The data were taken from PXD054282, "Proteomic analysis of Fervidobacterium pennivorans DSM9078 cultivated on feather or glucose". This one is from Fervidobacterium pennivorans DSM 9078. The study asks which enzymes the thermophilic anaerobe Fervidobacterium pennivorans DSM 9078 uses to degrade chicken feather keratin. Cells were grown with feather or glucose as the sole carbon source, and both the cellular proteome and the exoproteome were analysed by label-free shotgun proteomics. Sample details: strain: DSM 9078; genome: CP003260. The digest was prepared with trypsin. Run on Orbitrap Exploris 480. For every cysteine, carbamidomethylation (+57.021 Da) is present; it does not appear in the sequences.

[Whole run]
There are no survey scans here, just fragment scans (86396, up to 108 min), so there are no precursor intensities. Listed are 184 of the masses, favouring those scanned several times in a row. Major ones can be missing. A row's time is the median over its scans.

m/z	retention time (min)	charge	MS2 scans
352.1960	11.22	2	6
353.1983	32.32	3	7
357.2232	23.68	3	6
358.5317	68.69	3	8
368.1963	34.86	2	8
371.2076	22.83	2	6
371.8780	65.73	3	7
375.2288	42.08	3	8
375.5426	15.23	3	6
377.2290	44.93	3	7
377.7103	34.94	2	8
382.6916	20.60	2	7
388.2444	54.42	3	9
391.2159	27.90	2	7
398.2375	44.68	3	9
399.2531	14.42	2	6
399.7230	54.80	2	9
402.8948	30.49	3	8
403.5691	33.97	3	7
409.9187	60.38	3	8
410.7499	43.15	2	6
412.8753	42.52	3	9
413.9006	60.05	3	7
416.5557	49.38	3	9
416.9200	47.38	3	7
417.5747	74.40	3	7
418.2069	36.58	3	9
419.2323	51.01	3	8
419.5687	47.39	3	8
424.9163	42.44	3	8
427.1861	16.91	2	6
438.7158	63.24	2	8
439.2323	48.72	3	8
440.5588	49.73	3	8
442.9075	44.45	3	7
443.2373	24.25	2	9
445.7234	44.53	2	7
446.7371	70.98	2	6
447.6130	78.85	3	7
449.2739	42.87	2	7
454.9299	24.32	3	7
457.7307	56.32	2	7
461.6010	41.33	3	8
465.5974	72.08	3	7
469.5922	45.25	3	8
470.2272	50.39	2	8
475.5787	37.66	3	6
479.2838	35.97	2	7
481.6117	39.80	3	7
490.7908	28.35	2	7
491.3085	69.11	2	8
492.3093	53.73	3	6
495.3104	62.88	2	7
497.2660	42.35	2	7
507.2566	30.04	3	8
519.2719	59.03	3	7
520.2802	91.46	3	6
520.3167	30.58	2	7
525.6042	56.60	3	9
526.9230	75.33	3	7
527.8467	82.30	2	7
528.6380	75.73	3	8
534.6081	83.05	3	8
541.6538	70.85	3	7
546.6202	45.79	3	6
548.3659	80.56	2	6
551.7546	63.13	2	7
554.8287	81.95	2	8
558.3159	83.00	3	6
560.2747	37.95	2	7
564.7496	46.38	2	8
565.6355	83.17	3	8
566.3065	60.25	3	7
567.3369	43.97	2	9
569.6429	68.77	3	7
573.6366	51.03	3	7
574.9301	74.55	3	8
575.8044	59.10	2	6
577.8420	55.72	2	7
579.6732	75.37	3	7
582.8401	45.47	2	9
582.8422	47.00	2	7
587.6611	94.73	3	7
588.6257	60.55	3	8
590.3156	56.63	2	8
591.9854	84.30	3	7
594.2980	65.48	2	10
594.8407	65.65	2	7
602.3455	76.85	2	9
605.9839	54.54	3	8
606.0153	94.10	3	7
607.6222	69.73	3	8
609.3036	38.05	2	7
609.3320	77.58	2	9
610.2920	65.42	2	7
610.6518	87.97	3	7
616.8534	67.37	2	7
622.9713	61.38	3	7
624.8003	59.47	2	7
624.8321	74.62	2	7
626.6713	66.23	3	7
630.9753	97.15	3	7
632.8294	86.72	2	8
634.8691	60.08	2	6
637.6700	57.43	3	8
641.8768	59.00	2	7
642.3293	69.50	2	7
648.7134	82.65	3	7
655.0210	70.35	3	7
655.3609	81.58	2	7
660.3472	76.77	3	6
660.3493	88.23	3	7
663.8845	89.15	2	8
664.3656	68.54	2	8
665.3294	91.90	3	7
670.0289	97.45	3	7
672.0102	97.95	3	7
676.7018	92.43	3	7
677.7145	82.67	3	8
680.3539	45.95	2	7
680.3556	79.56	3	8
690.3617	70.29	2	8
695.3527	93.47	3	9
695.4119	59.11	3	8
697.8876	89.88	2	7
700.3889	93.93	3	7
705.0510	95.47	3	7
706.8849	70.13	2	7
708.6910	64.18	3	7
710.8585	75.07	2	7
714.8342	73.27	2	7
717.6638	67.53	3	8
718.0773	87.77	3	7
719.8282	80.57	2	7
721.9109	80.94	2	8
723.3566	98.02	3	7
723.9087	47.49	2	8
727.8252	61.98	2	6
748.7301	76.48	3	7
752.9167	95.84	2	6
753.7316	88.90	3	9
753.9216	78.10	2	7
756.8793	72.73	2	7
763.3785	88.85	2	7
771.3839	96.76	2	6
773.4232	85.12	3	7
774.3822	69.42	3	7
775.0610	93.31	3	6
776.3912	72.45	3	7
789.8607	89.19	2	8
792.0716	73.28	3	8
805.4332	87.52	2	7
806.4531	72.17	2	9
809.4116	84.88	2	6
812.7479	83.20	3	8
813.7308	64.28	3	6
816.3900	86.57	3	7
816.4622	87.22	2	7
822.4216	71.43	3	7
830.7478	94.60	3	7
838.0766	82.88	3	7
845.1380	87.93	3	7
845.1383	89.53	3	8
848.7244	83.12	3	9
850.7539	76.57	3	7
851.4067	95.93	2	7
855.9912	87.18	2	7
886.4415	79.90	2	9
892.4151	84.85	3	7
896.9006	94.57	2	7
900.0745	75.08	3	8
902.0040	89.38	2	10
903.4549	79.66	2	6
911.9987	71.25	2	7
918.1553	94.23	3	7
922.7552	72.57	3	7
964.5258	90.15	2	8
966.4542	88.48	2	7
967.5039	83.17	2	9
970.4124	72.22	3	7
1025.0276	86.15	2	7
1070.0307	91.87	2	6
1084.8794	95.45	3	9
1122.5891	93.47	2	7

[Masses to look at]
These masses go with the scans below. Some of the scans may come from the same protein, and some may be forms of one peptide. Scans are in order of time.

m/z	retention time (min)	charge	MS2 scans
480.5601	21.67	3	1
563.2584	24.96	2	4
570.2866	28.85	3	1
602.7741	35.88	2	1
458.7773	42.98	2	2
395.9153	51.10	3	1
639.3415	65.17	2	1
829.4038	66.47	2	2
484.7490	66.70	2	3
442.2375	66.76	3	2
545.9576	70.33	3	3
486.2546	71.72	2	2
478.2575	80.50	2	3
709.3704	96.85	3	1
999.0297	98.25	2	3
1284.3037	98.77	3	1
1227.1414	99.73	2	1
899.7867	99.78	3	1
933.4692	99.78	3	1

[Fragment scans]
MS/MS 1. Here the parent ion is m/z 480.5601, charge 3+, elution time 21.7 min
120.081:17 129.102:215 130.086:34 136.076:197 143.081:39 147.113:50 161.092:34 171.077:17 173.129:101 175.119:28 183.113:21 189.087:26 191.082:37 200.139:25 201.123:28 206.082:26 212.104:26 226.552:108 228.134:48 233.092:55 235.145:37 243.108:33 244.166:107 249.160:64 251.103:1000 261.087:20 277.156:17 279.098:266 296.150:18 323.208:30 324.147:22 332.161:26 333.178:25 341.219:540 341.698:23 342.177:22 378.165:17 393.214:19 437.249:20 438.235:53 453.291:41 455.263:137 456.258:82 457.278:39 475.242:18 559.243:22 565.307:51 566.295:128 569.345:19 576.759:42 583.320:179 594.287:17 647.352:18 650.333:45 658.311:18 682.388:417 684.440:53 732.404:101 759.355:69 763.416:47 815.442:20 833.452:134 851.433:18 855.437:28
Assigned peaks:
| m/z | ion |
|---|---|
| 147.11 | y(1) |
| 333.18 | y(3) |
| 851.43 | y(7) |
| 576.76 | y(10)^2 |
| 189.09 | b(2) |
| 129.10 | y(1)-H2O |
| 130.09 | y(1)-NH3 |
| 171.08 | b(2)-H2O |
| 161.09 | a(2) |
| 120.08 | F immonium |
ID: STVGDENFEKADK
Est. probability: 90%
Source protein: Asparagine--tRNA ligase (asnS, H9UDQ9)
Another precursor seems to contribute: DYVQNPPK, charge 2, m/z 480.74; its peaks: y(2) 244.17, b(2) 279.10, y(3) 341.22, b(3) 378.17, y(4) 455.26, y(5) 583.32, y(6) 682.39

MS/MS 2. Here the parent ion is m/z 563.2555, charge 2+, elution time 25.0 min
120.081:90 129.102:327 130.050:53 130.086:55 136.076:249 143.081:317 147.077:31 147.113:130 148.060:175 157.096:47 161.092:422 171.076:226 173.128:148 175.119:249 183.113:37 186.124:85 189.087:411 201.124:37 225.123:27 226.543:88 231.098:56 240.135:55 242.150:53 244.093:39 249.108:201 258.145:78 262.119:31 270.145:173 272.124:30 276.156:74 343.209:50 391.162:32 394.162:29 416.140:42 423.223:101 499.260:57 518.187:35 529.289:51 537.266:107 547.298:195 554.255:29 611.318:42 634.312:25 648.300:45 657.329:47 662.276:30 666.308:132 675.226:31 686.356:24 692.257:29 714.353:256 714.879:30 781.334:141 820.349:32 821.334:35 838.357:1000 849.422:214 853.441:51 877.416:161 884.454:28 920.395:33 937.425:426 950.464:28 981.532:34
Relative to scan 1, this peptide measures about 314.16 Da lighter. Shared peaks include scan 1's b(2) and y(1). Shifted by that mass: scan 1's y(7) to 537.27 (y(4) here).
Assigned peaks:
| m/z | ion |
|---|---|
| 147.11 | y(1) |
| 276.16 | y(2) |
| 423.22 | y(3) |
| 537.27 | y(4) |
| 666.31 | y(5) |
| 781.33 | y(6) |
| 838.36 | y(7) |
| 937.43 | y(8) |
| 189.09 | b(2) |
| 129.10 | y(1)-H2O |
| 130.09 | y(1)-NH3 |
| 258.15 | y(2)-H2O |
| 648.30 | y(5)-H2O |
| 820.35 | y(7)-H2O |
| 821.33 | y(7)-NH3 |
| 920.40 | y(8)-NH3 |
| 171.08 | b(2)-H2O |
| 270.15 | b(3)-H2O |
| 161.09 | a(2) |
| 554.26 | prec-H2O^2 |
| 157.10 | internal-VG |
| 173.13 | internal-TV-CO |
| 183.11 | internal-TV-H2O |
| 201.12 | internal-TV |
| 244.09 | internal-EN |
| 262.12 | internal-NF |
| 272.12 | internal-VGD |
| 391.16 | internal-ENF |
| 416.14 | internal-GDEN |
| 120.08 | F immonium |
ID: STVGDENFEK
Est. probability: 99%
Source protein: Asparagine--tRNA ligase (asnS, H9UDQ9)

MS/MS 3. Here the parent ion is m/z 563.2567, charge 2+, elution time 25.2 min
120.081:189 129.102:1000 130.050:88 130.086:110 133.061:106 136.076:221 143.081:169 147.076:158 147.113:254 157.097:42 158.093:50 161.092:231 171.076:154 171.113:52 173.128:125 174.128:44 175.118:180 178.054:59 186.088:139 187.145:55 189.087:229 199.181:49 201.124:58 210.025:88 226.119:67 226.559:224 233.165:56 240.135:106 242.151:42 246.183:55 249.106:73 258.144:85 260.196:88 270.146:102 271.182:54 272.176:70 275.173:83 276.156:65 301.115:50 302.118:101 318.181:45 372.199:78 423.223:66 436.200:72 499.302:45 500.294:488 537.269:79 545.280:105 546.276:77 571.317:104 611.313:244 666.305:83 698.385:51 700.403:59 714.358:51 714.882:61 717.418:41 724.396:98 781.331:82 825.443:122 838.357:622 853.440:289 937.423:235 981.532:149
The same precursor as scan 2 and at about the same time. Shared peaks include that scan's y(1), y(2), y(3), y(4), y(5), y(6), y(7) and y(8).
Assigned peaks:
| m/z | ion |
|---|---|
| 147.11 | y(1) |
| 276.16 | y(2) |
| 423.22 | y(3) |
| 537.27 | y(4) |
| 666.31 | y(5) |
| 781.33 | y(6) |
| 838.36 | y(7) |
| 937.42 | y(8) |
| 189.09 | b(2) |
| 129.10 | y(1)-H2O |
| 130.09 | y(1)-NH3 |
| 258.14 | y(2)-H2O |
| 171.08 | b(2)-H2O |
| 270.15 | b(3)-H2O |
| 161.09 | a(2) |
| 120.08 | F immonium |
ID: STVGDENFEK
Est. probability: 99%
Source protein: Asparagine--tRNA ligase (asnS, H9UDQ9)

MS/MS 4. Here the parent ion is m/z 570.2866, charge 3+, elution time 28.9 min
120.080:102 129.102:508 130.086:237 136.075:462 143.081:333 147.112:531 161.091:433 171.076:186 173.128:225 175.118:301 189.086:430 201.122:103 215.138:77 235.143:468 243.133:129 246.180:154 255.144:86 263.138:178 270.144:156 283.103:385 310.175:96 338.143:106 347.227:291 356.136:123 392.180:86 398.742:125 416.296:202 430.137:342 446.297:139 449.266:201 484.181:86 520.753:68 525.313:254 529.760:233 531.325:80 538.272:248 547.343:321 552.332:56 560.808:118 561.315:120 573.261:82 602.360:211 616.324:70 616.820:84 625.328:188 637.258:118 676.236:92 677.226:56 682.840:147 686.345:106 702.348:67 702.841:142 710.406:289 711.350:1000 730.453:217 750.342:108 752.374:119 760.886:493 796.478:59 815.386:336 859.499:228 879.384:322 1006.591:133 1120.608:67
Against scan 1, this peptide measures about 269.18 Da heavier. The peaks in common include scan 1's b(2). Moved by the same mass, divided by the ion's charge: that scan's y(1) to 416.30 (y(3) here), y(3) to 602.36 (y(5) here), y(7) to 1120.61 (y(9) here), y(10)^2 to 711.35 (y(12)^2 here).
Assigned peaks:
| m/z | ion |
|---|---|
| 175.12 | y(1) |
| 416.30 | y(3) |
| 531.33 | y(4) |
| 602.36 | y(5) |
| 730.45 | y(6) |
| 859.50 | y(7) |
| 1120.61 | y(9) |
| 560.81 | y(9)^2 |
| 625.33 | y(10)^2 |
| 682.84 | y(11)^2 |
| 711.35 | y(12)^2 |
| 760.89 | y(13)^2 |
| 189.09 | b(2) |
| 616.32 | y(10)-H2O^2 |
| 616.82 | y(10)-NH3^2 |
| 702.35 | y(12)-H2O^2 |
| 702.84 | y(12)-NH3^2 |
| 752.37 | y(13)-NH3^2 |
| 171.08 | b(2)-H2O |
| 270.14 | b(3)-H2O |
| 161.09 | a(2) |
| 120.08 | F immonium |
ID: STVGDENFEKADKLR
Est. probability: 99%
Source protein: Asparagine--tRNA ligase (asnS, H9UDQ9)
Another precursor seems to contribute: YVEIEEGM[Oxidation]R, charge 2, m/z 571.26; its peaks: b(2) 263.14, b(3) 392.18, y(5) 637.26, y(6) 750.34, y(7) 879.38

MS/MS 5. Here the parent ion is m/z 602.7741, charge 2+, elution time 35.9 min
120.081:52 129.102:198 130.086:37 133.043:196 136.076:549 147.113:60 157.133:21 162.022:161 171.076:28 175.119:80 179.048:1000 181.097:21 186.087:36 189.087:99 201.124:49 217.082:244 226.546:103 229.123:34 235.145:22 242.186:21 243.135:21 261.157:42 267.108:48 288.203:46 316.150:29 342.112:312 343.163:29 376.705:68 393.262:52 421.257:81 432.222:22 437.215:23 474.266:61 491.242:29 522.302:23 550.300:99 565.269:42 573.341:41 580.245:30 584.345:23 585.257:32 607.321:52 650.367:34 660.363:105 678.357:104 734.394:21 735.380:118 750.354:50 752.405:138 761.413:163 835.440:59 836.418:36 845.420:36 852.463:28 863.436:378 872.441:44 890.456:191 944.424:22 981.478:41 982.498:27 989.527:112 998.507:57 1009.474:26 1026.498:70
Assigned peaks:
| m/z | ion |
|---|---|
| 179.05 | y(1) |
| 342.11 | y(2) |
| 421.26 | b(4) |
| 550.30 | b(5) |
| 607.32 | b(6) |
| 678.36 | b(7) |
| 735.38 | b(8) |
| 863.44 | b(9) |
| 432.22 | b(9)^2 |
| 1026.50 | b(10) |
| 845.42 | b(9)-H2O |
| 1009.47 | b(10)-NH3 |
| 393.26 | a(4) |
| 522.30 | a(5) |
| 835.44 | a(9) |
| 998.51 | a(10) |
| 186.09 | internal-GQ |
| 267.11 | internal-HE |
| 437.22 | internal-GLHE |
| 133.04 | C(cam) immonium |
| 136.08 | Y immonium |
ID: LGLHEGAGQYC
Est. probability: 99%
Source protein: Iron-only hydrogenase system regulator (Ferpe_0286, H9UA84)

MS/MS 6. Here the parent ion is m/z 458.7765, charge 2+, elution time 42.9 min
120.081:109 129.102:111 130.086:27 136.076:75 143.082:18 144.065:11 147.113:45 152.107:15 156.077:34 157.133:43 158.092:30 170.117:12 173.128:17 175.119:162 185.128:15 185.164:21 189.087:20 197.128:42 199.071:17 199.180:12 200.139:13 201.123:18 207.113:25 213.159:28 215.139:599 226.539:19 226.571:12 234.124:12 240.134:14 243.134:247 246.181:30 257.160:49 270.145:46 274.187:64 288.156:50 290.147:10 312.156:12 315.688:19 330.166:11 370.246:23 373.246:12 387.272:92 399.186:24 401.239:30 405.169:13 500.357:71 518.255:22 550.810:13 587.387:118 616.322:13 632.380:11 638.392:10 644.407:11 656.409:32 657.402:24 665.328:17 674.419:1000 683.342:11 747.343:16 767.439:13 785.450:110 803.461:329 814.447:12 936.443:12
Assigned peaks:
| m/z | ion |
|---|---|
| 175.12 | y(1) |
| 274.19 | y(2) |
| 387.27 | y(3) |
| 500.36 | y(4) |
| 587.39 | y(5) |
| 674.42 | y(6) |
| 803.46 | y(7) |
| 243.13 | b(2) |
| 330.17 | b(3) |
| 158.09 | y(1)-NH3 |
| 257.16 | y(2)-NH3 |
| 370.25 | y(3)-NH3 |
| 656.41 | y(6)-H2O |
| 785.45 | y(7)-H2O |
| 312.16 | b(3)-H2O |
| 399.19 | b(4)-H2O |
| 215.14 | a(2) |
| 173.13 | internal-SL-CO |
| 185.16 | internal-IV-CO |
| 201.12 | internal-SL |
| 213.16 | internal-IV |
| 270.15 | internal-SSL-H2O |
| 288.16 | internal-SSL |
| 401.24 | internal-SSLI |
ID: LESSLIVR
Est. probability: 99%
Source protein: Asparagine--tRNA ligase (asnS, H9UDQ9)

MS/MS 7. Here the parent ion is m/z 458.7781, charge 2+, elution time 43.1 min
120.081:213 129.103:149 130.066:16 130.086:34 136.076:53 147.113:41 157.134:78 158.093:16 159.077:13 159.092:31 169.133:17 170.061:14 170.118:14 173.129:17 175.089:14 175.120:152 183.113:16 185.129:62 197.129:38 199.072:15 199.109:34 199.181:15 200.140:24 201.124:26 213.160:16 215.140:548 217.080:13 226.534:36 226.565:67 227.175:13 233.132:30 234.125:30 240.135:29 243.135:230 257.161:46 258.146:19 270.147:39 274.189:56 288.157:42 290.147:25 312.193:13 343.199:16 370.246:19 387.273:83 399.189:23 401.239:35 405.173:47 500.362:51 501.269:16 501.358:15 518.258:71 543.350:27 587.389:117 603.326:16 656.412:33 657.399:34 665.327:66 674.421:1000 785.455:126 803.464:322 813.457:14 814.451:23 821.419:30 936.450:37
Same precursor as scan 6 and at about the same time. Shared peaks include that scan's b(2), y(1), y(2), y(3), y(4), y(5), y(6) and y(7).
Assigned peaks:
| m/z | ion |
|---|---|
| 175.12 | y(1) |
| 274.19 | y(2) |
| 387.27 | y(3) |
| 500.36 | y(4) |
| 587.39 | y(5) |
| 674.42 | y(6) |
| 803.46 | y(7) |
| 243.14 | b(2) |
| 158.09 | y(1)-NH3 |
| 257.16 | y(2)-NH3 |
| 370.25 | y(3)-NH3 |
| 656.41 | y(6)-H2O |
| 657.40 | y(6)-NH3 |
| 785.46 | y(7)-H2O |
| 399.19 | b(4)-H2O |
| 215.14 | a(2) |
| 173.13 | internal-SL-CO |
| 183.11 | internal-SL-H2O |
| 199.07 | internal-ES-H2O |
| 199.18 | internal-LI-CO |
| 201.12 | internal-SL |
| 213.16 | internal-IV |
| 217.08 | internal-ES |
| 227.18 | internal-LI |
| 270.15 | internal-SSL-H2O |
| 288.16 | internal-SSL |
| 401.24 | internal-SSLI |
ID: LESSLIVR
Est. probability: 99%
Source protein: Asparagine--tRNA ligase (asnS, H9UDQ9)

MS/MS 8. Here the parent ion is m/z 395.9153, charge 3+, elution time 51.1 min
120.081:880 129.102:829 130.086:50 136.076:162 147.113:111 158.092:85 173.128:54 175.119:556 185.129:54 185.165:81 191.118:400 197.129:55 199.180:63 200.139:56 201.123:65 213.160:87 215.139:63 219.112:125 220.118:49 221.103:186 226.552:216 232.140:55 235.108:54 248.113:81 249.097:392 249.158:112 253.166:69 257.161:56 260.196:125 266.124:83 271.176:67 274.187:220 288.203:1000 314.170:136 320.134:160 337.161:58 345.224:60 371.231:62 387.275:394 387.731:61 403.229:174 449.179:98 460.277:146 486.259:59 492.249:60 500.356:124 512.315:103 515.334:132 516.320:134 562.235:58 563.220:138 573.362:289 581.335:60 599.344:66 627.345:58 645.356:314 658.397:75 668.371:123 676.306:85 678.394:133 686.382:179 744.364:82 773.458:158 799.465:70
Relative to scan 7, the neutral mass is about 269.18 Da heavier. Recurring here: that scan's y(1), y(2), y(3) and y(4). Shifted by that mass: scan 7's b(2) to 512.32 (b(4) here).
Assigned peaks:
| m/z | ion |
|---|---|
| 175.12 | y(1) |
| 274.19 | y(2) |
| 387.28 | y(3) |
| 500.36 | y(4) |
| 512.32 | b(4) |
| 599.34 | b(5) |
| 686.38 | b(6) |
| 799.47 | b(7) |
| 158.09 | y(1)-NH3 |
| 257.16 | y(2)-NH3 |
| 253.17 | b(2)-NH3 |
| 581.34 | b(5)-H2O |
| 668.37 | b(6)-H2O |
ID: LRLESSLIVR
Est. probability: 99%
Source protein: Asparagine--tRNA ligase (asnS, H9UDQ9)

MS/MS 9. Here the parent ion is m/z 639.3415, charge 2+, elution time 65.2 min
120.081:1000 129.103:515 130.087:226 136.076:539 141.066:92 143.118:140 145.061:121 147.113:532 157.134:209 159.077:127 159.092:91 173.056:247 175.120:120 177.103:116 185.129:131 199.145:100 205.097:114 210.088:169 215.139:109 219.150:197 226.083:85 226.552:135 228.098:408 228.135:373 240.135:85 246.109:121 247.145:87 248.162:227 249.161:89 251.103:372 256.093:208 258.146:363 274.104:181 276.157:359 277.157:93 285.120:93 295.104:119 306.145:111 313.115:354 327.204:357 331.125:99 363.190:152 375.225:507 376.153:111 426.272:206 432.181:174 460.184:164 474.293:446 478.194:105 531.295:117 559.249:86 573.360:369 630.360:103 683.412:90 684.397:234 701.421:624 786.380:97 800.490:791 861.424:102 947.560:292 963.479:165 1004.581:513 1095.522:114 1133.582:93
Assigned peaks:
| m/z | ion |
|---|---|
| 147.11 | y(1) |
| 276.16 | y(2) |
| 375.23 | y(3) |
| 474.29 | y(4) |
| 573.36 | y(5) |
| 701.42 | y(6) |
| 800.49 | y(7) |
| 947.56 | y(8) |
| 1004.58 | y(9) |
| 173.06 | b(2) |
| 274.10 | b(3) |
| 331.13 | b(4) |
| 478.19 | b(5) |
| 129.10 | y(1)-H2O |
| 130.09 | y(1)-NH3 |
| 258.15 | y(2)-H2O |
| 683.41 | y(6)-H2O |
| 684.40 | y(6)-NH3 |
| 256.09 | b(3)-H2O |
| 313.12 | b(4)-H2O |
| 460.18 | b(5)-H2O |
| 559.25 | b(6)-H2O |
| 786.38 | b(8)-H2O |
| 145.06 | a(2) |
| 246.11 | a(3) |
| 141.07 | internal-GT-H2O |
| 159.08 | internal-GT |
| 177.10 | internal-GF-CO |
| 199.15 | internal-VV |
| 205.10 | internal-GF |
| 219.15 | internal-FV-CO |
| 228.14 | internal-VQ |
| 247.15 | internal-FV |
| 306.15 | internal-TGF |
| 327.20 | internal-VQV |
| 426.27 | internal-VQVV |
| 120.08 | F immonium |
ID: DGTGFVQVVVEK
Est. probability: 99%
Source protein: Asparagine--tRNA ligase (asnS, H9UDQ9)

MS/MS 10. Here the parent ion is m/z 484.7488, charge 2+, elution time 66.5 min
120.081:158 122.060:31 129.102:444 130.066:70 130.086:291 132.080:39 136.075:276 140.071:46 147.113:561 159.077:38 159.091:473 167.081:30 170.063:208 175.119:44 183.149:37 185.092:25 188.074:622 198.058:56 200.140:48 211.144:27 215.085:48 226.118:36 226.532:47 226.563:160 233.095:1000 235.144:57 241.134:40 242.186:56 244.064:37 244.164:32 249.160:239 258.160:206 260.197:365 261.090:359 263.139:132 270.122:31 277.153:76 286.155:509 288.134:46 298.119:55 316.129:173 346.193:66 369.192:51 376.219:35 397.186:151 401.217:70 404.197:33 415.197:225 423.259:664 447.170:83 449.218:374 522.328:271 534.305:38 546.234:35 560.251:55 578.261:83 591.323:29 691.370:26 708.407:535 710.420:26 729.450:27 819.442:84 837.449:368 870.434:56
Assigned peaks:
| m/z | ion |
|---|---|
| 147.11 | y(1) |
| 260.20 | y(2) |
| 423.26 | y(3) |
| 522.33 | y(4) |
| 708.41 | y(5) |
| 837.45 | y(6) |
| 261.09 | b(2) |
| 447.17 | b(3) |
| 546.23 | b(4) |
| 129.10 | y(1)-H2O |
| 130.09 | y(1)-NH3 |
| 242.19 | y(2)-H2O |
| 346.19 | y(5)-NH3^2 |
| 819.44 | y(6)-H2O |
| 233.10 | a(2) |
| 235.14 | internal-VY-CO |
| 249.16 | internal-YI-CO |
| 258.16 | internal-WV-CO |
| 263.14 | internal-VY |
| 277.15 | internal-YI |
| 286.16 | internal-WV |
| 288.13 | internal-EW-CO |
| 298.12 | internal-EW-H2O |
| 316.13 | internal-EW |
| 376.22 | internal-VYI |
| 397.19 | internal-EWV-H2O |
| 415.20 | internal-EWV |
| 449.22 | internal-WVY |
| 578.26 | internal-EWVY |
| 136.08 | Y immonium |
| 159.09 | W immonium |
ID: MEWVYIK
Est. probability: 99%
Source protein: Asparagine--tRNA ligase (asnS, H9UDQ9)

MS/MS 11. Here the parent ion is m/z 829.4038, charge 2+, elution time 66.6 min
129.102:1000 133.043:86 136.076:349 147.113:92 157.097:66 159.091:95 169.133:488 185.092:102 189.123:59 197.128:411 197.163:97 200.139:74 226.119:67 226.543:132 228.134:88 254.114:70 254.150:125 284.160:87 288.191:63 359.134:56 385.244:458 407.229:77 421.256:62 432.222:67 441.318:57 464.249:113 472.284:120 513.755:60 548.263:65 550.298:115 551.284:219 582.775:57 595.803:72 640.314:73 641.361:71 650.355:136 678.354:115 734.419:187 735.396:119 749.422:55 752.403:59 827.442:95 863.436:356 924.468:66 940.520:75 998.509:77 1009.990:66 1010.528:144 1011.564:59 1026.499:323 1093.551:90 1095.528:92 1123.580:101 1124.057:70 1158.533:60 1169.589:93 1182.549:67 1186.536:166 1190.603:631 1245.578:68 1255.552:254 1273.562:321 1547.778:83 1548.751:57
Against scan 5, this peptide measures about 453.26 Da heavier. Shared peaks include scan 5's b(4), b(5), b(7), b(9), b(9)^2 and b(10).
Assigned peaks:
| m/z | ion |
|---|---|
| 189.12 | y(2) |
| 288.19 | y(3) |
| 385.24 | y(4) |
| 421.26 | b(4) |
| 550.30 | b(5) |
| 678.35 | b(7) |
| 863.44 | b(9) |
| 432.22 | b(9)^2 |
| 1026.50 | b(10) |
| 513.76 | b(10)^2 |
| 1186.54 | b(11) |
| 1273.56 | b(12) |
| 1255.55 | b(12)-H2O |
| 998.51 | a(10) |
| 1158.53 | a(11) |
| 254.15 | internal-PVG |
| 284.16 | internal-SPV |
| 133.04 | C(cam) immonium |
| 136.08 | Y immonium |
ID: LGLHEGAGQYCSPVGL
Est. probability: 99%
Source protein: Iron-only hydrogenase system regulator (Ferpe_0286, H9UA84)

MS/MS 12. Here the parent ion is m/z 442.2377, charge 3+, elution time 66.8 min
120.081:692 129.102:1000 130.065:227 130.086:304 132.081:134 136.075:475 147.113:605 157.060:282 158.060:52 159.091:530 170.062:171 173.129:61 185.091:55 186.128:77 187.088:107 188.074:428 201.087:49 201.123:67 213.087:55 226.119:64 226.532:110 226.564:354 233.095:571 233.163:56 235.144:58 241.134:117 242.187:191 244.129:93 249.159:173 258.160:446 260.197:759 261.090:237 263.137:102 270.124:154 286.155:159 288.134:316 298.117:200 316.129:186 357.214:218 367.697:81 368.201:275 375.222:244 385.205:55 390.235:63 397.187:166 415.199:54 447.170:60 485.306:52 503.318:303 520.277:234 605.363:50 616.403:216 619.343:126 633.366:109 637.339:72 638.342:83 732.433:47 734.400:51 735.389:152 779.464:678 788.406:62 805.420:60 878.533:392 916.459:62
Compared with scan 10, this peptide measures about 356.21 Da heavier. Recurring here: scan 10's b(2), b(3), y(1) and y(2). Shifted by that mass: that scan's y(3) to 779.46 (y(6) here), y(4) to 878.53 (y(7) here).
Assigned peaks:
| m/z | ion |
|---|---|
| 147.11 | y(1) |
| 260.20 | y(2) |
| 375.22 | y(3) |
| 503.32 | y(4) |
| 616.40 | y(5) |
| 779.46 | y(6) |
| 390.24 | y(6)^2 |
| 878.53 | y(7) |
| 261.09 | b(2) |
| 447.17 | b(3) |
| 129.10 | y(1)-H2O |
| 130.09 | y(1)-NH3 |
| 242.19 | y(2)-H2O |
| 357.21 | y(3)-H2O |
| 485.31 | y(4)-H2O |
| 233.10 | a(2) |
| 235.14 | internal-VY-CO |
| 244.13 | internal-KD |
| 258.16 | internal-WV-CO |
| 263.14 | internal-VY |
| 286.16 | internal-WV |
| 288.13 | internal-EW-CO |
| 298.12 | internal-EW-H2O |
| 316.13 | internal-EW |
| 397.19 | internal-EWV-H2O |
| 415.20 | internal-EWV |
| 520.28 | internal-YIKD |
| 136.08 | Y immonium |
| 159.09 | W immonium |
ID: MEWVYIKDLK
Est. probability: 99%
Source protein: Asparagine--tRNA ligase (asnS, H9UDQ9)

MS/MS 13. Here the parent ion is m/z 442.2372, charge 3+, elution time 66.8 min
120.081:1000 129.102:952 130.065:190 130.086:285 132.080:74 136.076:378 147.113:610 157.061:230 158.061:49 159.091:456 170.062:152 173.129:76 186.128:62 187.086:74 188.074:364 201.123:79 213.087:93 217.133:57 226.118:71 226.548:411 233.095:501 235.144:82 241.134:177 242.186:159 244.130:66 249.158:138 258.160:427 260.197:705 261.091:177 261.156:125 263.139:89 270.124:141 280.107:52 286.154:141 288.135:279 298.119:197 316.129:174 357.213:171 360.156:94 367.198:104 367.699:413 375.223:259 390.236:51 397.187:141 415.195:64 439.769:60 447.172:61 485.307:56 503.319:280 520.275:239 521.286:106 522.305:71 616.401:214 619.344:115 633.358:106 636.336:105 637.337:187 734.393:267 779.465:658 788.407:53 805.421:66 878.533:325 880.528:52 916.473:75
The same precursor as scan 12 and at about the same time. Shared peaks include that scan's y(1), y(2), y(3), y(4), y(5), y(6), y(6)^2 and y(7).
Assigned peaks:
| m/z | ion |
|---|---|
| 147.11 | y(1) |
| 260.20 | y(2) |
| 375.22 | y(3) |
| 503.32 | y(4) |
| 616.40 | y(5) |
| 779.47 | y(6) |
| 390.24 | y(6)^2 |
| 878.53 | y(7) |
| 439.77 | y(7)^2 |
| 261.09 | b(2) |
| 447.17 | b(3) |
| 129.10 | y(1)-H2O |
| 130.09 | y(1)-NH3 |
| 242.19 | y(2)-H2O |
| 357.21 | y(3)-H2O |
| 485.31 | y(4)-H2O |
| 233.10 | a(2) |
| 397.19 | internal-EWV-H2O |
| 415.20 | internal-EWV |
| 520.28 | internal-YIKD |
| 136.08 | Y immonium |
| 159.09 | W immonium |
ID: MEWVYIKDLK
Est. probability: 99%
Source protein: Asparagine--tRNA ligase (asnS, H9UDQ9)

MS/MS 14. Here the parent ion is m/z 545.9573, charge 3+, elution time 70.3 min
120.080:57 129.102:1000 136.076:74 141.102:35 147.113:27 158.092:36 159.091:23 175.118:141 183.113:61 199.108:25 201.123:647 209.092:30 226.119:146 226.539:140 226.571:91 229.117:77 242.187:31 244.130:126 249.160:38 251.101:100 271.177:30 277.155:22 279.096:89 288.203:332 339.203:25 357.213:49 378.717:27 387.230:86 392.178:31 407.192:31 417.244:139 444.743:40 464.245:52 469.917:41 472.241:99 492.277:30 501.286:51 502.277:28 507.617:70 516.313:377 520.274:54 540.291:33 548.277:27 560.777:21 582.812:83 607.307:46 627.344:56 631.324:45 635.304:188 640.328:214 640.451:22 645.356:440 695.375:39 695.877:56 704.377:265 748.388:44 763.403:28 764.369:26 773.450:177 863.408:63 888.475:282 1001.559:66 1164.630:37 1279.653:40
Assigned peaks:
| m/z | ion |
|---|---|
| 175.12 | y(1) |
| 288.20 | y(2) |
| 417.24 | y(3) |
| 516.31 | y(4) |
| 645.36 | y(5) |
| 773.45 | y(6) |
| 387.23 | y(6)^2 |
| 888.48 | y(7) |
| 444.74 | y(7)^2 |
| 1001.56 | y(8) |
| 501.29 | y(8)^2 |
| 1164.63 | y(9) |
| 582.81 | y(9)^2 |
| 1279.65 | y(10) |
| 640.33 | y(10)^2 |
| 704.38 | y(11)^2 |
| 469.92 | y(11)^3 |
| 507.62 | y(12)^3 |
| 229.12 | b(2) |
| 357.21 | b(3) |
| 472.24 | b(4) |
| 635.30 | b(5) |
| 748.39 | b(6) |
| 863.41 | b(7) |
| 560.78 | b(9)^2 |
| 158.09 | y(1)-NH3 |
| 271.18 | y(2)-NH3 |
| 627.34 | y(5)-H2O |
| 378.72 | y(6)-NH3^2 |
| 492.28 | y(8)-H2O^2 |
| 631.32 | y(10)-H2O^2 |
| 695.38 | y(11)-H2O^2 |
| 339.20 | b(3)-H2O |
| 201.12 | a(2) |
| 607.31 | a(5) |
| 242.19 | internal-LK |
| 244.13 | internal-KD |
| 249.16 | internal-YI-CO |
| 251.10 | internal-DY-CO |
| 277.16 | internal-YI |
| 279.10 | internal-DY |
| 392.18 | internal-DYI |
| 407.19 | internal-KDY |
| 520.27 | internal-LKDY |
| 136.08 | Y immonium |
| 695.88 | y(11)-H2O^2 13C |
ID: DLKDYIDKEVELR
Est. probability: 99%
Source protein: Asparagine--tRNA ligase (asnS, H9UDQ9)

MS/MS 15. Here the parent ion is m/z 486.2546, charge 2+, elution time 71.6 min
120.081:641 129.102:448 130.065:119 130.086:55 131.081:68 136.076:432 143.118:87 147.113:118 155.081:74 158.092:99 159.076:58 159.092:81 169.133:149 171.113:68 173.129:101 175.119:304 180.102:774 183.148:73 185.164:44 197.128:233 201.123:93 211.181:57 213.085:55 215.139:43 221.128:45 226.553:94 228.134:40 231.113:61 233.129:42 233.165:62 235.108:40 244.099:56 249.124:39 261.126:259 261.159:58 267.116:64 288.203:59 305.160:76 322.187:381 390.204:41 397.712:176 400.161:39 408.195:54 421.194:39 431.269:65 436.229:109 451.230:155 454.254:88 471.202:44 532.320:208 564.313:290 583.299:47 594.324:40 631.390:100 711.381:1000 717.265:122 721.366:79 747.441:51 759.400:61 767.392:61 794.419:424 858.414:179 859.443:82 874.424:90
Assigned peaks:
| m/z | ion |
|---|---|
| 175.12 | y(1) |
| 322.19 | y(2) |
| 451.23 | y(3) |
| 564.31 | y(4) |
| 711.38 | y(5) |
| 858.41 | y(6) |
| 261.13 | b(2) |
| 408.20 | b(3) |
| 158.09 | y(1)-NH3 |
| 305.16 | y(2)-NH3 |
| 794.42 | y(6)-CH4SO |
| 421.19 | y(6)-NH3^2 |
| 197.13 | b(2)-CH4SO |
| 233.13 | a(2) |
| 454.25 | prec-CH4SO^2 |
| 390.20 | internal-FIE |
| 120.08 | F immonium |
ID: IM[Oxidation]FIEFR
Est. probability: 99%
Source protein: Asparagine--tRNA ligase (asnS, H9UDQ9)

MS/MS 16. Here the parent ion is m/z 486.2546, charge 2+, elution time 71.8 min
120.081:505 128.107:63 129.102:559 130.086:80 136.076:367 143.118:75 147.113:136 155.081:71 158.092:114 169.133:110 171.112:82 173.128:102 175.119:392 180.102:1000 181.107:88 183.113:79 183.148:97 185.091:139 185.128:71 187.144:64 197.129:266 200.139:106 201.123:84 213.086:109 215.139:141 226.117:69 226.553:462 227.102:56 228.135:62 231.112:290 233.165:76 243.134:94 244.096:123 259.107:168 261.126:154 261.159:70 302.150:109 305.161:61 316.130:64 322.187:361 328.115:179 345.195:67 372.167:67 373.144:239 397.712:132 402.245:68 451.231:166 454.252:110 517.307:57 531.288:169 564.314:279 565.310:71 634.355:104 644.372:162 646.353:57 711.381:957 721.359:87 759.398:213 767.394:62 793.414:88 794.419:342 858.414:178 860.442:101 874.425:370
Same precursor as scan 15 and at about the same time. Recurring here: that scan's b(2), y(1), y(2), y(3), y(4), y(5) and y(6).
Assigned peaks:
| m/z | ion |
|---|---|
| 175.12 | y(1) |
| 322.19 | y(2) |
| 451.23 | y(3) |
| 564.31 | y(4) |
| 711.38 | y(5) |
| 858.41 | y(6) |
| 261.13 | b(2) |
| 158.09 | y(1)-NH3 |
| 305.16 | y(2)-NH3 |
| 794.42 | y(6)-CH4SO |
| 197.13 | b(2)-CH4SO |
| 454.25 | prec-CH4SO^2 |
| 120.08 | F immonium |
ID: IM[Oxidation]FIEFR
Est. probability: 99%
Source protein: Asparagine--tRNA ligase (asnS, H9UDQ9)

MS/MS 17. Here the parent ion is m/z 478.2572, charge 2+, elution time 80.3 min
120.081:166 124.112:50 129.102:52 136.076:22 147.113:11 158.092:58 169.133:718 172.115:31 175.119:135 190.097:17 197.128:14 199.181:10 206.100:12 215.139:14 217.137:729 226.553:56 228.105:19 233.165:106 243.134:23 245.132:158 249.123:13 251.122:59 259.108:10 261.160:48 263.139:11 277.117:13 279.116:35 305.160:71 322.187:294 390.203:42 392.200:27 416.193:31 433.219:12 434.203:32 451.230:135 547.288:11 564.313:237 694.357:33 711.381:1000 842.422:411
Compared with scan 15, the neutral mass is about 15.99 Da lighter. Shared peaks include scan 15's y(1), y(2), y(3), y(4) and y(5). Shifted by that mass: that scan's b(2) to 245.13, b(3) to 392.20, y(6) to 842.42.
Assigned peaks:
| m/z | ion |
|---|---|
| 175.12 | y(1) |
| 322.19 | y(2) |
| 451.23 | y(3) |
| 564.31 | y(4) |
| 711.38 | y(5) |
| 842.42 | y(6) |
| 245.13 | b(2) |
| 392.20 | b(3) |
| 158.09 | y(1)-NH3 |
| 305.16 | y(2)-NH3 |
| 433.22 | y(3)-H2O |
| 434.20 | y(3)-NH3 |
| 547.29 | y(4)-NH3 |
| 694.36 | y(5)-NH3 |
| 217.14 | a(2) |
| 215.14 | internal-IE-CO |
| 233.17 | internal-FI-CO |
| 243.13 | internal-IE |
| 249.12 | internal-EF-CO |
| 251.12 | internal-MF-CO |
| 259.11 | internal-EF-H2O |
| 261.16 | internal-FI |
| 277.12 | internal-EF |
| 279.12 | internal-MF |
| 390.20 | internal-FIE |
| 120.08 | F immonium |
ID: IMFIEFR
Est. probability: 99%
Source protein: Asparagine--tRNA ligase (asnS, H9UDQ9)

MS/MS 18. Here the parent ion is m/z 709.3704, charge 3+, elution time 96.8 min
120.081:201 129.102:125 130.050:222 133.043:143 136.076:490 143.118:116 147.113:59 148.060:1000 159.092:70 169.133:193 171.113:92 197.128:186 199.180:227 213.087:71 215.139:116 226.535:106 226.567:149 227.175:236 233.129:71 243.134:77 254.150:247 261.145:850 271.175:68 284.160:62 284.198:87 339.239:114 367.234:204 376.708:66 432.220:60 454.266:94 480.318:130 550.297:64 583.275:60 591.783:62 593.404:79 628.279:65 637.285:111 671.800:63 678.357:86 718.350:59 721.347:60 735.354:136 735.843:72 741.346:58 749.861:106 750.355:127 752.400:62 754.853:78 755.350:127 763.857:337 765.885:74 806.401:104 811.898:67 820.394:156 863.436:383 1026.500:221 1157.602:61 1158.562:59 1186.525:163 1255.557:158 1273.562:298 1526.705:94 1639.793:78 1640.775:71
Relative to scan 11, this peptide measures about 468.30 Da heavier. Shared peaks include that scan's b(5), b(7), b(9), b(9)^2, b(10), b(11) and b(12).
Assigned peaks:
| m/z | ion |
|---|---|
| 148.06 | y(1) |
| 261.15 | y(2) |
| 171.11 | b(2) |
| 284.20 | b(3) |
| 550.30 | b(5) |
| 678.36 | b(7) |
| 863.44 | b(9) |
| 432.22 | b(9)^2 |
| 1026.50 | b(10) |
| 1186.53 | b(11) |
| 1273.56 | b(12) |
| 637.29 | b(12)^2 |
| 1526.71 | b(15) |
| 763.86 | b(15)^2 |
| 1639.79 | b(16) |
| 820.39 | b(16)^2 |
| 130.05 | y(1)-H2O |
| 243.13 | y(2)-H2O |
| 1255.56 | b(12)-H2O |
| 628.28 | b(12)-H2O^2 |
| 754.85 | b(15)-H2O^2 |
| 755.35 | b(15)-NH3^2 |
| 143.12 | a(2) |
| 169.13 | internal-PV-CO |
| 197.13 | internal-PV |
| 199.18 | internal-LI-CO |
| 227.18 | internal-LI |
| 254.15 | internal-PVG |
| 284.16 | internal-SPV |
| 367.23 | internal-PVGL |
| 480.32 | internal-PVGLI |
| 593.40 | internal-PVGLII |
| 133.04 | C(cam) immonium |
| 136.08 | Y immonium |
ID: LGLHEGAGQYCSPVGLIILE
Est. probability: 99%
Source protein: Iron-only hydrogenase system regulator (Ferpe_0286, H9UA84)

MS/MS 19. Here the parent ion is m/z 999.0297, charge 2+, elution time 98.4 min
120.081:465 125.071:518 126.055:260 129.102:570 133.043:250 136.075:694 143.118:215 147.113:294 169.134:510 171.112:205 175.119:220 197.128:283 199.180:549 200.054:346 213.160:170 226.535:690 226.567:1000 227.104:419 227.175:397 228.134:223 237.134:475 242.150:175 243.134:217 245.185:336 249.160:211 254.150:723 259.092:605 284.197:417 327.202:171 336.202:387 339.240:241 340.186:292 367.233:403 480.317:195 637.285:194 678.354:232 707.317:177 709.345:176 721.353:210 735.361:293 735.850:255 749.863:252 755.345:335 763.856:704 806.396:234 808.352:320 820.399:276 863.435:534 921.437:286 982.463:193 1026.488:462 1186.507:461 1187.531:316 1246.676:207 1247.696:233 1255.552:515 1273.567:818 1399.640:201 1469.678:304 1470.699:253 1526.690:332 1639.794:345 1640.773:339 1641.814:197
Against scan 18, the neutral mass is about 129.04 Da lighter. Shared peaks include scan 18's b(9), b(10), b(12), b(12)^2, b(15), b(15)^2, b(16) and b(16)^2.
Assigned peaks:
| m/z | ion |
|---|---|
| 245.19 | y(2) |
| 171.11 | b(2) |
| 284.20 | b(3) |
| 678.35 | b(7) |
| 863.44 | b(9) |
| 1026.49 | b(10) |
| 1273.57 | b(12) |
| 637.29 | b(12)^2 |
| 1469.68 | b(14) |
| 1526.69 | b(15) |
| 763.86 | b(15)^2 |
| 1639.79 | b(16) |
| 820.40 | b(16)^2 |
| 227.18 | y(2)-H2O |
| 1255.55 | b(12)-H2O |
| 755.35 | b(15)-NH3^2 |
| 143.12 | a(2) |
| 254.15 | internal-PVG |
| 367.23 | internal-PVGL |
| 480.32 | internal-PVGLI |
| 133.04 | C(cam) immonium |
| 136.08 | Y immonium |
ID: LGLHEGAGQYCSPVGLIIL
Est. probability: 99%
Source protein: Iron-only hydrogenase system regulator (Ferpe_0286, H9UA84)

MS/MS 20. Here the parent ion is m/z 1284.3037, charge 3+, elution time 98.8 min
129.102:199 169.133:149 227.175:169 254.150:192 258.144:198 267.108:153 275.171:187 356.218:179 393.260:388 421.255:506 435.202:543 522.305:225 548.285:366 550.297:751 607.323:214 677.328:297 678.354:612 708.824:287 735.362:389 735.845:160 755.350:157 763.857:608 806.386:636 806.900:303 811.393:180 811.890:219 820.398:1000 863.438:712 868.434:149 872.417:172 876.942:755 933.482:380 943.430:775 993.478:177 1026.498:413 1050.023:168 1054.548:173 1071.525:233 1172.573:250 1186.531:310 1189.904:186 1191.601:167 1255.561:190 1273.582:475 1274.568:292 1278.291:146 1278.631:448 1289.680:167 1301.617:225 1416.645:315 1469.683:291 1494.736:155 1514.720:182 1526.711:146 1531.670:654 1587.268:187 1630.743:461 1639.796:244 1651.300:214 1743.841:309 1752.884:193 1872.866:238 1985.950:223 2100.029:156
Relative to scan 18, this peptide measures about 1724.80 Da heavier. Shared peaks include scan 18's b(7), b(9), b(10), b(11), b(15), b(15)^2, b(16) and b(16)^2. Shifted by that mass: scan 18's y(1) to 1872.87 (y(15) here), y(2) to 1985.95 (y(16) here).
Assigned peaks:
| m/z | ion |
|---|---|
| 275.17 | y(2) |
| 435.20 | y(3) |
| 548.29 | y(4) |
| 677.33 | y(5) |
| 943.43 | y(7) |
| 1071.53 | y(8) |
| 1172.57 | y(9) |
| 1301.62 | y(10) |
| 1416.65 | y(11) |
| 708.82 | y(11)^2 |
| 1531.67 | y(12) |
| 1630.74 | y(13) |
| 1743.84 | y(14) |
| 872.42 | y(14)^2 |
| 1872.87 | y(15) |
| 1985.95 | y(16) |
| 993.48 | y(16)^2 |
| 1050.02 | y(17)^2 |
| 1191.60 | y(20)^2 |
| 1289.68 | y(22)^2 |
| 1494.74 | y(25)^2 |
| 1587.27 | y(27)^2 |
| 1651.30 | y(29)^2 |
| 1189.90 | y(31)^3 |
| 421.26 | b(4) |
| 550.30 | b(5) |
| 607.32 | b(6) |
| 678.35 | b(7) |
| 863.44 | b(9) |
| 1026.50 | b(10) |
| 1186.53 | b(11) |
| 1469.68 | b(14) |
| 1526.71 | b(15) |
| 763.86 | b(15)^2 |
| 1639.80 | b(16) |
| 820.40 | b(16)^2 |
| 1752.88 | b(17) |
| 876.94 | b(17)^2 |
| 933.48 | b(18)^2 |
| 1054.55 | b(20)^2 |
| 129.10 | y(1)-H2O |
| 258.14 | y(2)-NH3 |
| 1255.56 | b(12)-H2O |
| 755.35 | b(15)-NH3^2 |
| 811.39 | b(16)-H2O^2 |
| 811.89 | b(16)-NH3^2 |
| 868.43 | b(17)-NH3^2 |
| 393.26 | a(4) |
| 522.31 | a(5) |
| 1278.29 | prec-H2O^3 |
| 1278.63 | prec-NH3^3 |
| 227.18 | internal-LI |
| 254.15 | internal-PVG |
| 267.11 | internal-HE |
| 356.22 | internal-ILE |
ID: LGLHEGAGQYCSPVGLIILELVDDETKHEELCQK
Est. probability: 99%
Source protein: Iron-only hydrogenase system regulator (Ferpe_0286, H9UA84)

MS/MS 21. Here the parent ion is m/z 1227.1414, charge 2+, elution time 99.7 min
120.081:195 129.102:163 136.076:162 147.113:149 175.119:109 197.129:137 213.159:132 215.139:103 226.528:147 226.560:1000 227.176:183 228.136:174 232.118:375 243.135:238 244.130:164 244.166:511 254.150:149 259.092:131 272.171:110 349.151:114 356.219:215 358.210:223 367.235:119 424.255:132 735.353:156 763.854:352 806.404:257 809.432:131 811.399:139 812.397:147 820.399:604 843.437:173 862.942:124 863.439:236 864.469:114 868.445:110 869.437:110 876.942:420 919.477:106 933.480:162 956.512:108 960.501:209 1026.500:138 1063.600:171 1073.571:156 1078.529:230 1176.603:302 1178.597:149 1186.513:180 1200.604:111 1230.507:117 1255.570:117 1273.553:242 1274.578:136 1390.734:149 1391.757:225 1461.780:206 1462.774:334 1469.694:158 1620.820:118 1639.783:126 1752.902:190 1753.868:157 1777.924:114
Relative to scan 18, the neutral mass is about 327.18 Da heavier. Shared peaks include that scan's b(9), b(10), b(11), b(12), b(15)^2, b(16) and b(16)^2.
Assigned peaks:
| m/z | ion |
|---|---|
| 863.44 | b(9) |
| 1026.50 | b(10) |
| 1186.51 | b(11) |
| 1273.55 | b(12) |
| 1469.69 | b(14) |
| 735.35 | b(14)^2 |
| 763.85 | b(15)^2 |
| 1639.78 | b(16) |
| 820.40 | b(16)^2 |
| 1752.90 | b(17) |
| 876.94 | b(17)^2 |
| 933.48 | b(18)^2 |
| 1255.57 | b(12)-H2O |
| 811.40 | b(16)-H2O^2 |
| 254.15 | internal-PVG |
| 349.15 | internal-GQY |
| 356.22 | internal-ILE |
| 367.24 | internal-PVGL |
| 136.08 | Y immonium |
ID: LGLHEGAGQYCSPVGLIILELVD
Est. probability: 85%
Runners-up: another sequence or form, 15%
Source protein: Iron-only hydrogenase system regulator (Ferpe_0286, H9UA84)

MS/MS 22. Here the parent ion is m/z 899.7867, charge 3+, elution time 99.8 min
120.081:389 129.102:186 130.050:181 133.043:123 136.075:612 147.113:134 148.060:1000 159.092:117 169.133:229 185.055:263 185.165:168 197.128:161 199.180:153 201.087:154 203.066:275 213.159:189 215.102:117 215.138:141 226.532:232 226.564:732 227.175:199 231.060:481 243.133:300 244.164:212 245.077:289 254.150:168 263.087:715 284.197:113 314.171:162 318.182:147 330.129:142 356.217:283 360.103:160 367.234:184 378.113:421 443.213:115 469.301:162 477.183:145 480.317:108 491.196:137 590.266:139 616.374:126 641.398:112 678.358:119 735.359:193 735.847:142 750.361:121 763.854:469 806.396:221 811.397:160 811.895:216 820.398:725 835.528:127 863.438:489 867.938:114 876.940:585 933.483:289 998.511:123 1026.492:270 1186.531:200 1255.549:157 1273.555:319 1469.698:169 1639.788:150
Against scan 21, the neutral mass is about 244.07 Da heavier. The peaks in common include scan 21's b(10), b(11), b(12), b(15)^2, b(16), b(16)^2, b(17)^2 and b(18)^2.
Assigned peaks:
| m/z | ion |
|---|---|
| 148.06 | y(1) |
| 263.09 | y(2) |
| 378.11 | y(3) |
| 477.18 | y(4) |
| 590.27 | y(5) |
| 284.20 | b(3) |
| 678.36 | b(7) |
| 863.44 | b(9) |
| 1026.49 | b(10) |
| 1186.53 | b(11) |
| 1273.56 | b(12) |
| 763.85 | b(15)^2 |
| 1639.79 | b(16) |
| 820.40 | b(16)^2 |
| 876.94 | b(17)^2 |
| 933.48 | b(18)^2 |
| 130.05 | y(1)-H2O |
| 245.08 | y(2)-H2O |
| 360.10 | y(3)-H2O |
| 1255.55 | b(12)-H2O |
| 811.40 | b(16)-H2O^2 |
| 867.94 | b(17)-H2O^2 |
| 998.51 | a(10) |
| 169.13 | internal-PV-CO |
| 185.17 | internal-LV-CO |
| 197.13 | internal-PV |
| 199.18 | internal-LI-CO |
| 203.07 | internal-DD-CO |
| 213.16 | internal-LV |
| 215.10 | internal-VD |
| 215.14 | internal-LE-CO |
| 227.18 | internal-LI |
| 231.06 | internal-DD |
| 243.13 | internal-LE |
| 254.15 | internal-PVG |
| 330.13 | internal-VDD |
| 356.22 | internal-ILE |
| 367.23 | internal-PVGL |
| 443.21 | internal-LVDD |
| 469.30 | internal-IILE |
| 480.32 | internal-PVGLI |
| 133.04 | C(cam) immonium |
| 136.08 | Y immonium |
| 811.90 | b(16)-H2O^2 13C |
ID: LGLHEGAGQYCSPVGLIILELVDDE
Est. probability: 99%
Source protein: Iron-only hydrogenase system regulator (Ferpe_0286, H9UA84)

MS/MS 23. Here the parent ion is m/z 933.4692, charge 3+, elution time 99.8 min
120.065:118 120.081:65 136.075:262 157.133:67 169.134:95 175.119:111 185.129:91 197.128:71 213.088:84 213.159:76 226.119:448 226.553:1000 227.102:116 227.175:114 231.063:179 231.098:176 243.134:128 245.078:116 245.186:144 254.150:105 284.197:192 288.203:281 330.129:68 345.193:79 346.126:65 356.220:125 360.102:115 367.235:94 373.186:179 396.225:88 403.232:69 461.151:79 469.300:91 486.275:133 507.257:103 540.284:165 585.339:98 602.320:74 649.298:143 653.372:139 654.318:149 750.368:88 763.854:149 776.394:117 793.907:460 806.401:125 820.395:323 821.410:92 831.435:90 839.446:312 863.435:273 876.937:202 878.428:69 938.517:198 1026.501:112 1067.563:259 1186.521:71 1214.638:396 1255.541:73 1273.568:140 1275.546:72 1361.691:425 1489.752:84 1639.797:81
Compared with scan 22, this peptide measures about 101.05 Da heavier. Shared peaks include that scan's b(9), b(10), b(11), b(12), b(15)^2, b(16), b(16)^2 and b(17)^2.
Assigned peaks:
| m/z | ion |
|---|---|
| 120.07 | y(1) |
| 284.20 | b(3) |
| 863.44 | b(9) |
| 1026.50 | b(10) |
| 1186.52 | b(11) |
| 1273.57 | b(12) |
| 763.85 | b(15)^2 |
| 1639.80 | b(16) |
| 820.40 | b(16)^2 |
| 876.94 | b(17)^2 |
| 231.10 | y(2)-H2O |
| 346.13 | y(3)-H2O |
| 461.15 | y(4)-H2O |
| 1255.54 | b(12)-H2O |
| 254.15 | internal-PVG |
| 330.13 | internal-VDD |
| 356.22 | internal-ILE |
| 360.10 | internal-DDE |
| 367.24 | internal-PVGL |
| 469.30 | internal-IILE |
| 136.08 | Y immonium |
ID: LGLHEGAGQYCSPVGLIILELVDDET
Est. probability: 90%
Source protein: Iron-only hydrogenase system regulator (Ferpe_0286, H9UA84)

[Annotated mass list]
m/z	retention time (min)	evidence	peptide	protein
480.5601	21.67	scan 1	STVGDENFEKADK	asnS
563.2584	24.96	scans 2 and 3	STVGDENFEK	asnS
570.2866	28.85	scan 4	STVGDENFEKADKLR	asnS
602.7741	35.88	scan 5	LGLHEGAGQYC	Iron-only hydrogenase system regulator (H9UA84)
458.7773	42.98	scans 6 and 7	LESSLIVR	asnS
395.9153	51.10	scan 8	LRLESSLIVR	asnS
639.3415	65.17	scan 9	DGTGFVQVVVEK	asnS
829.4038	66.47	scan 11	LGLHEGAGQYCSPVGL	Iron-only hydrogenase system regulator (H9UA84)
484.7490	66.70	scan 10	MEWVYIK	asnS
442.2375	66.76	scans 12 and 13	MEWVYIKDLK	asnS
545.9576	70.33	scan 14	DLKDYIDKEVELR	asnS
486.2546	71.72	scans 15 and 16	IM[Oxidation]FIEFR	asnS
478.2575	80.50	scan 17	IMFIEFR	asnS
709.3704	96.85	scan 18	LGLHEGAGQYCSPVGLIILE	Iron-only hydrogenase system regulator (H9UA84)
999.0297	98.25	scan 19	LGLHEGAGQYCSPVGLIIL	Iron-only hydrogenase system regulator (H9UA84)
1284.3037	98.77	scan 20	LGLHEGAGQYCSPVGLIILELVDDETKHEELCQK	Iron-only hydrogenase system regulator (H9UA84)
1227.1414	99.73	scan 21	LGLHEGAGQYCSPVGLIILELVD	Iron-only hydrogenase system regulator (H9UA84)
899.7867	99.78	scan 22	LGLHEGAGQYCSPVGLIILELVDDE	Iron-only hydrogenase system regulator (H9UA84)
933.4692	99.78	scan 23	LGLHEGAGQYCSPVGLIILELVDDET	Iron-only hydrogenase system regulator (H9UA84)

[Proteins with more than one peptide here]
- Scans 1, 2, 3, 4, 6, 7, 8, 9, 10, 12, 13, 14, 15, 16 and 17: 10 peptides of Asparagine--tRNA ligase (asnS, H9UDQ9). These scans cover residues 2-21 and 33-74 of its 433 residues.
- Scans 5, 11, 18, 19, 20, 21, 22 and 23: 8 peptides of Iron-only hydrogenase system regulator (Ferpe_0286, H9UA84). These scans cover residues 40-73 of its 89 residues.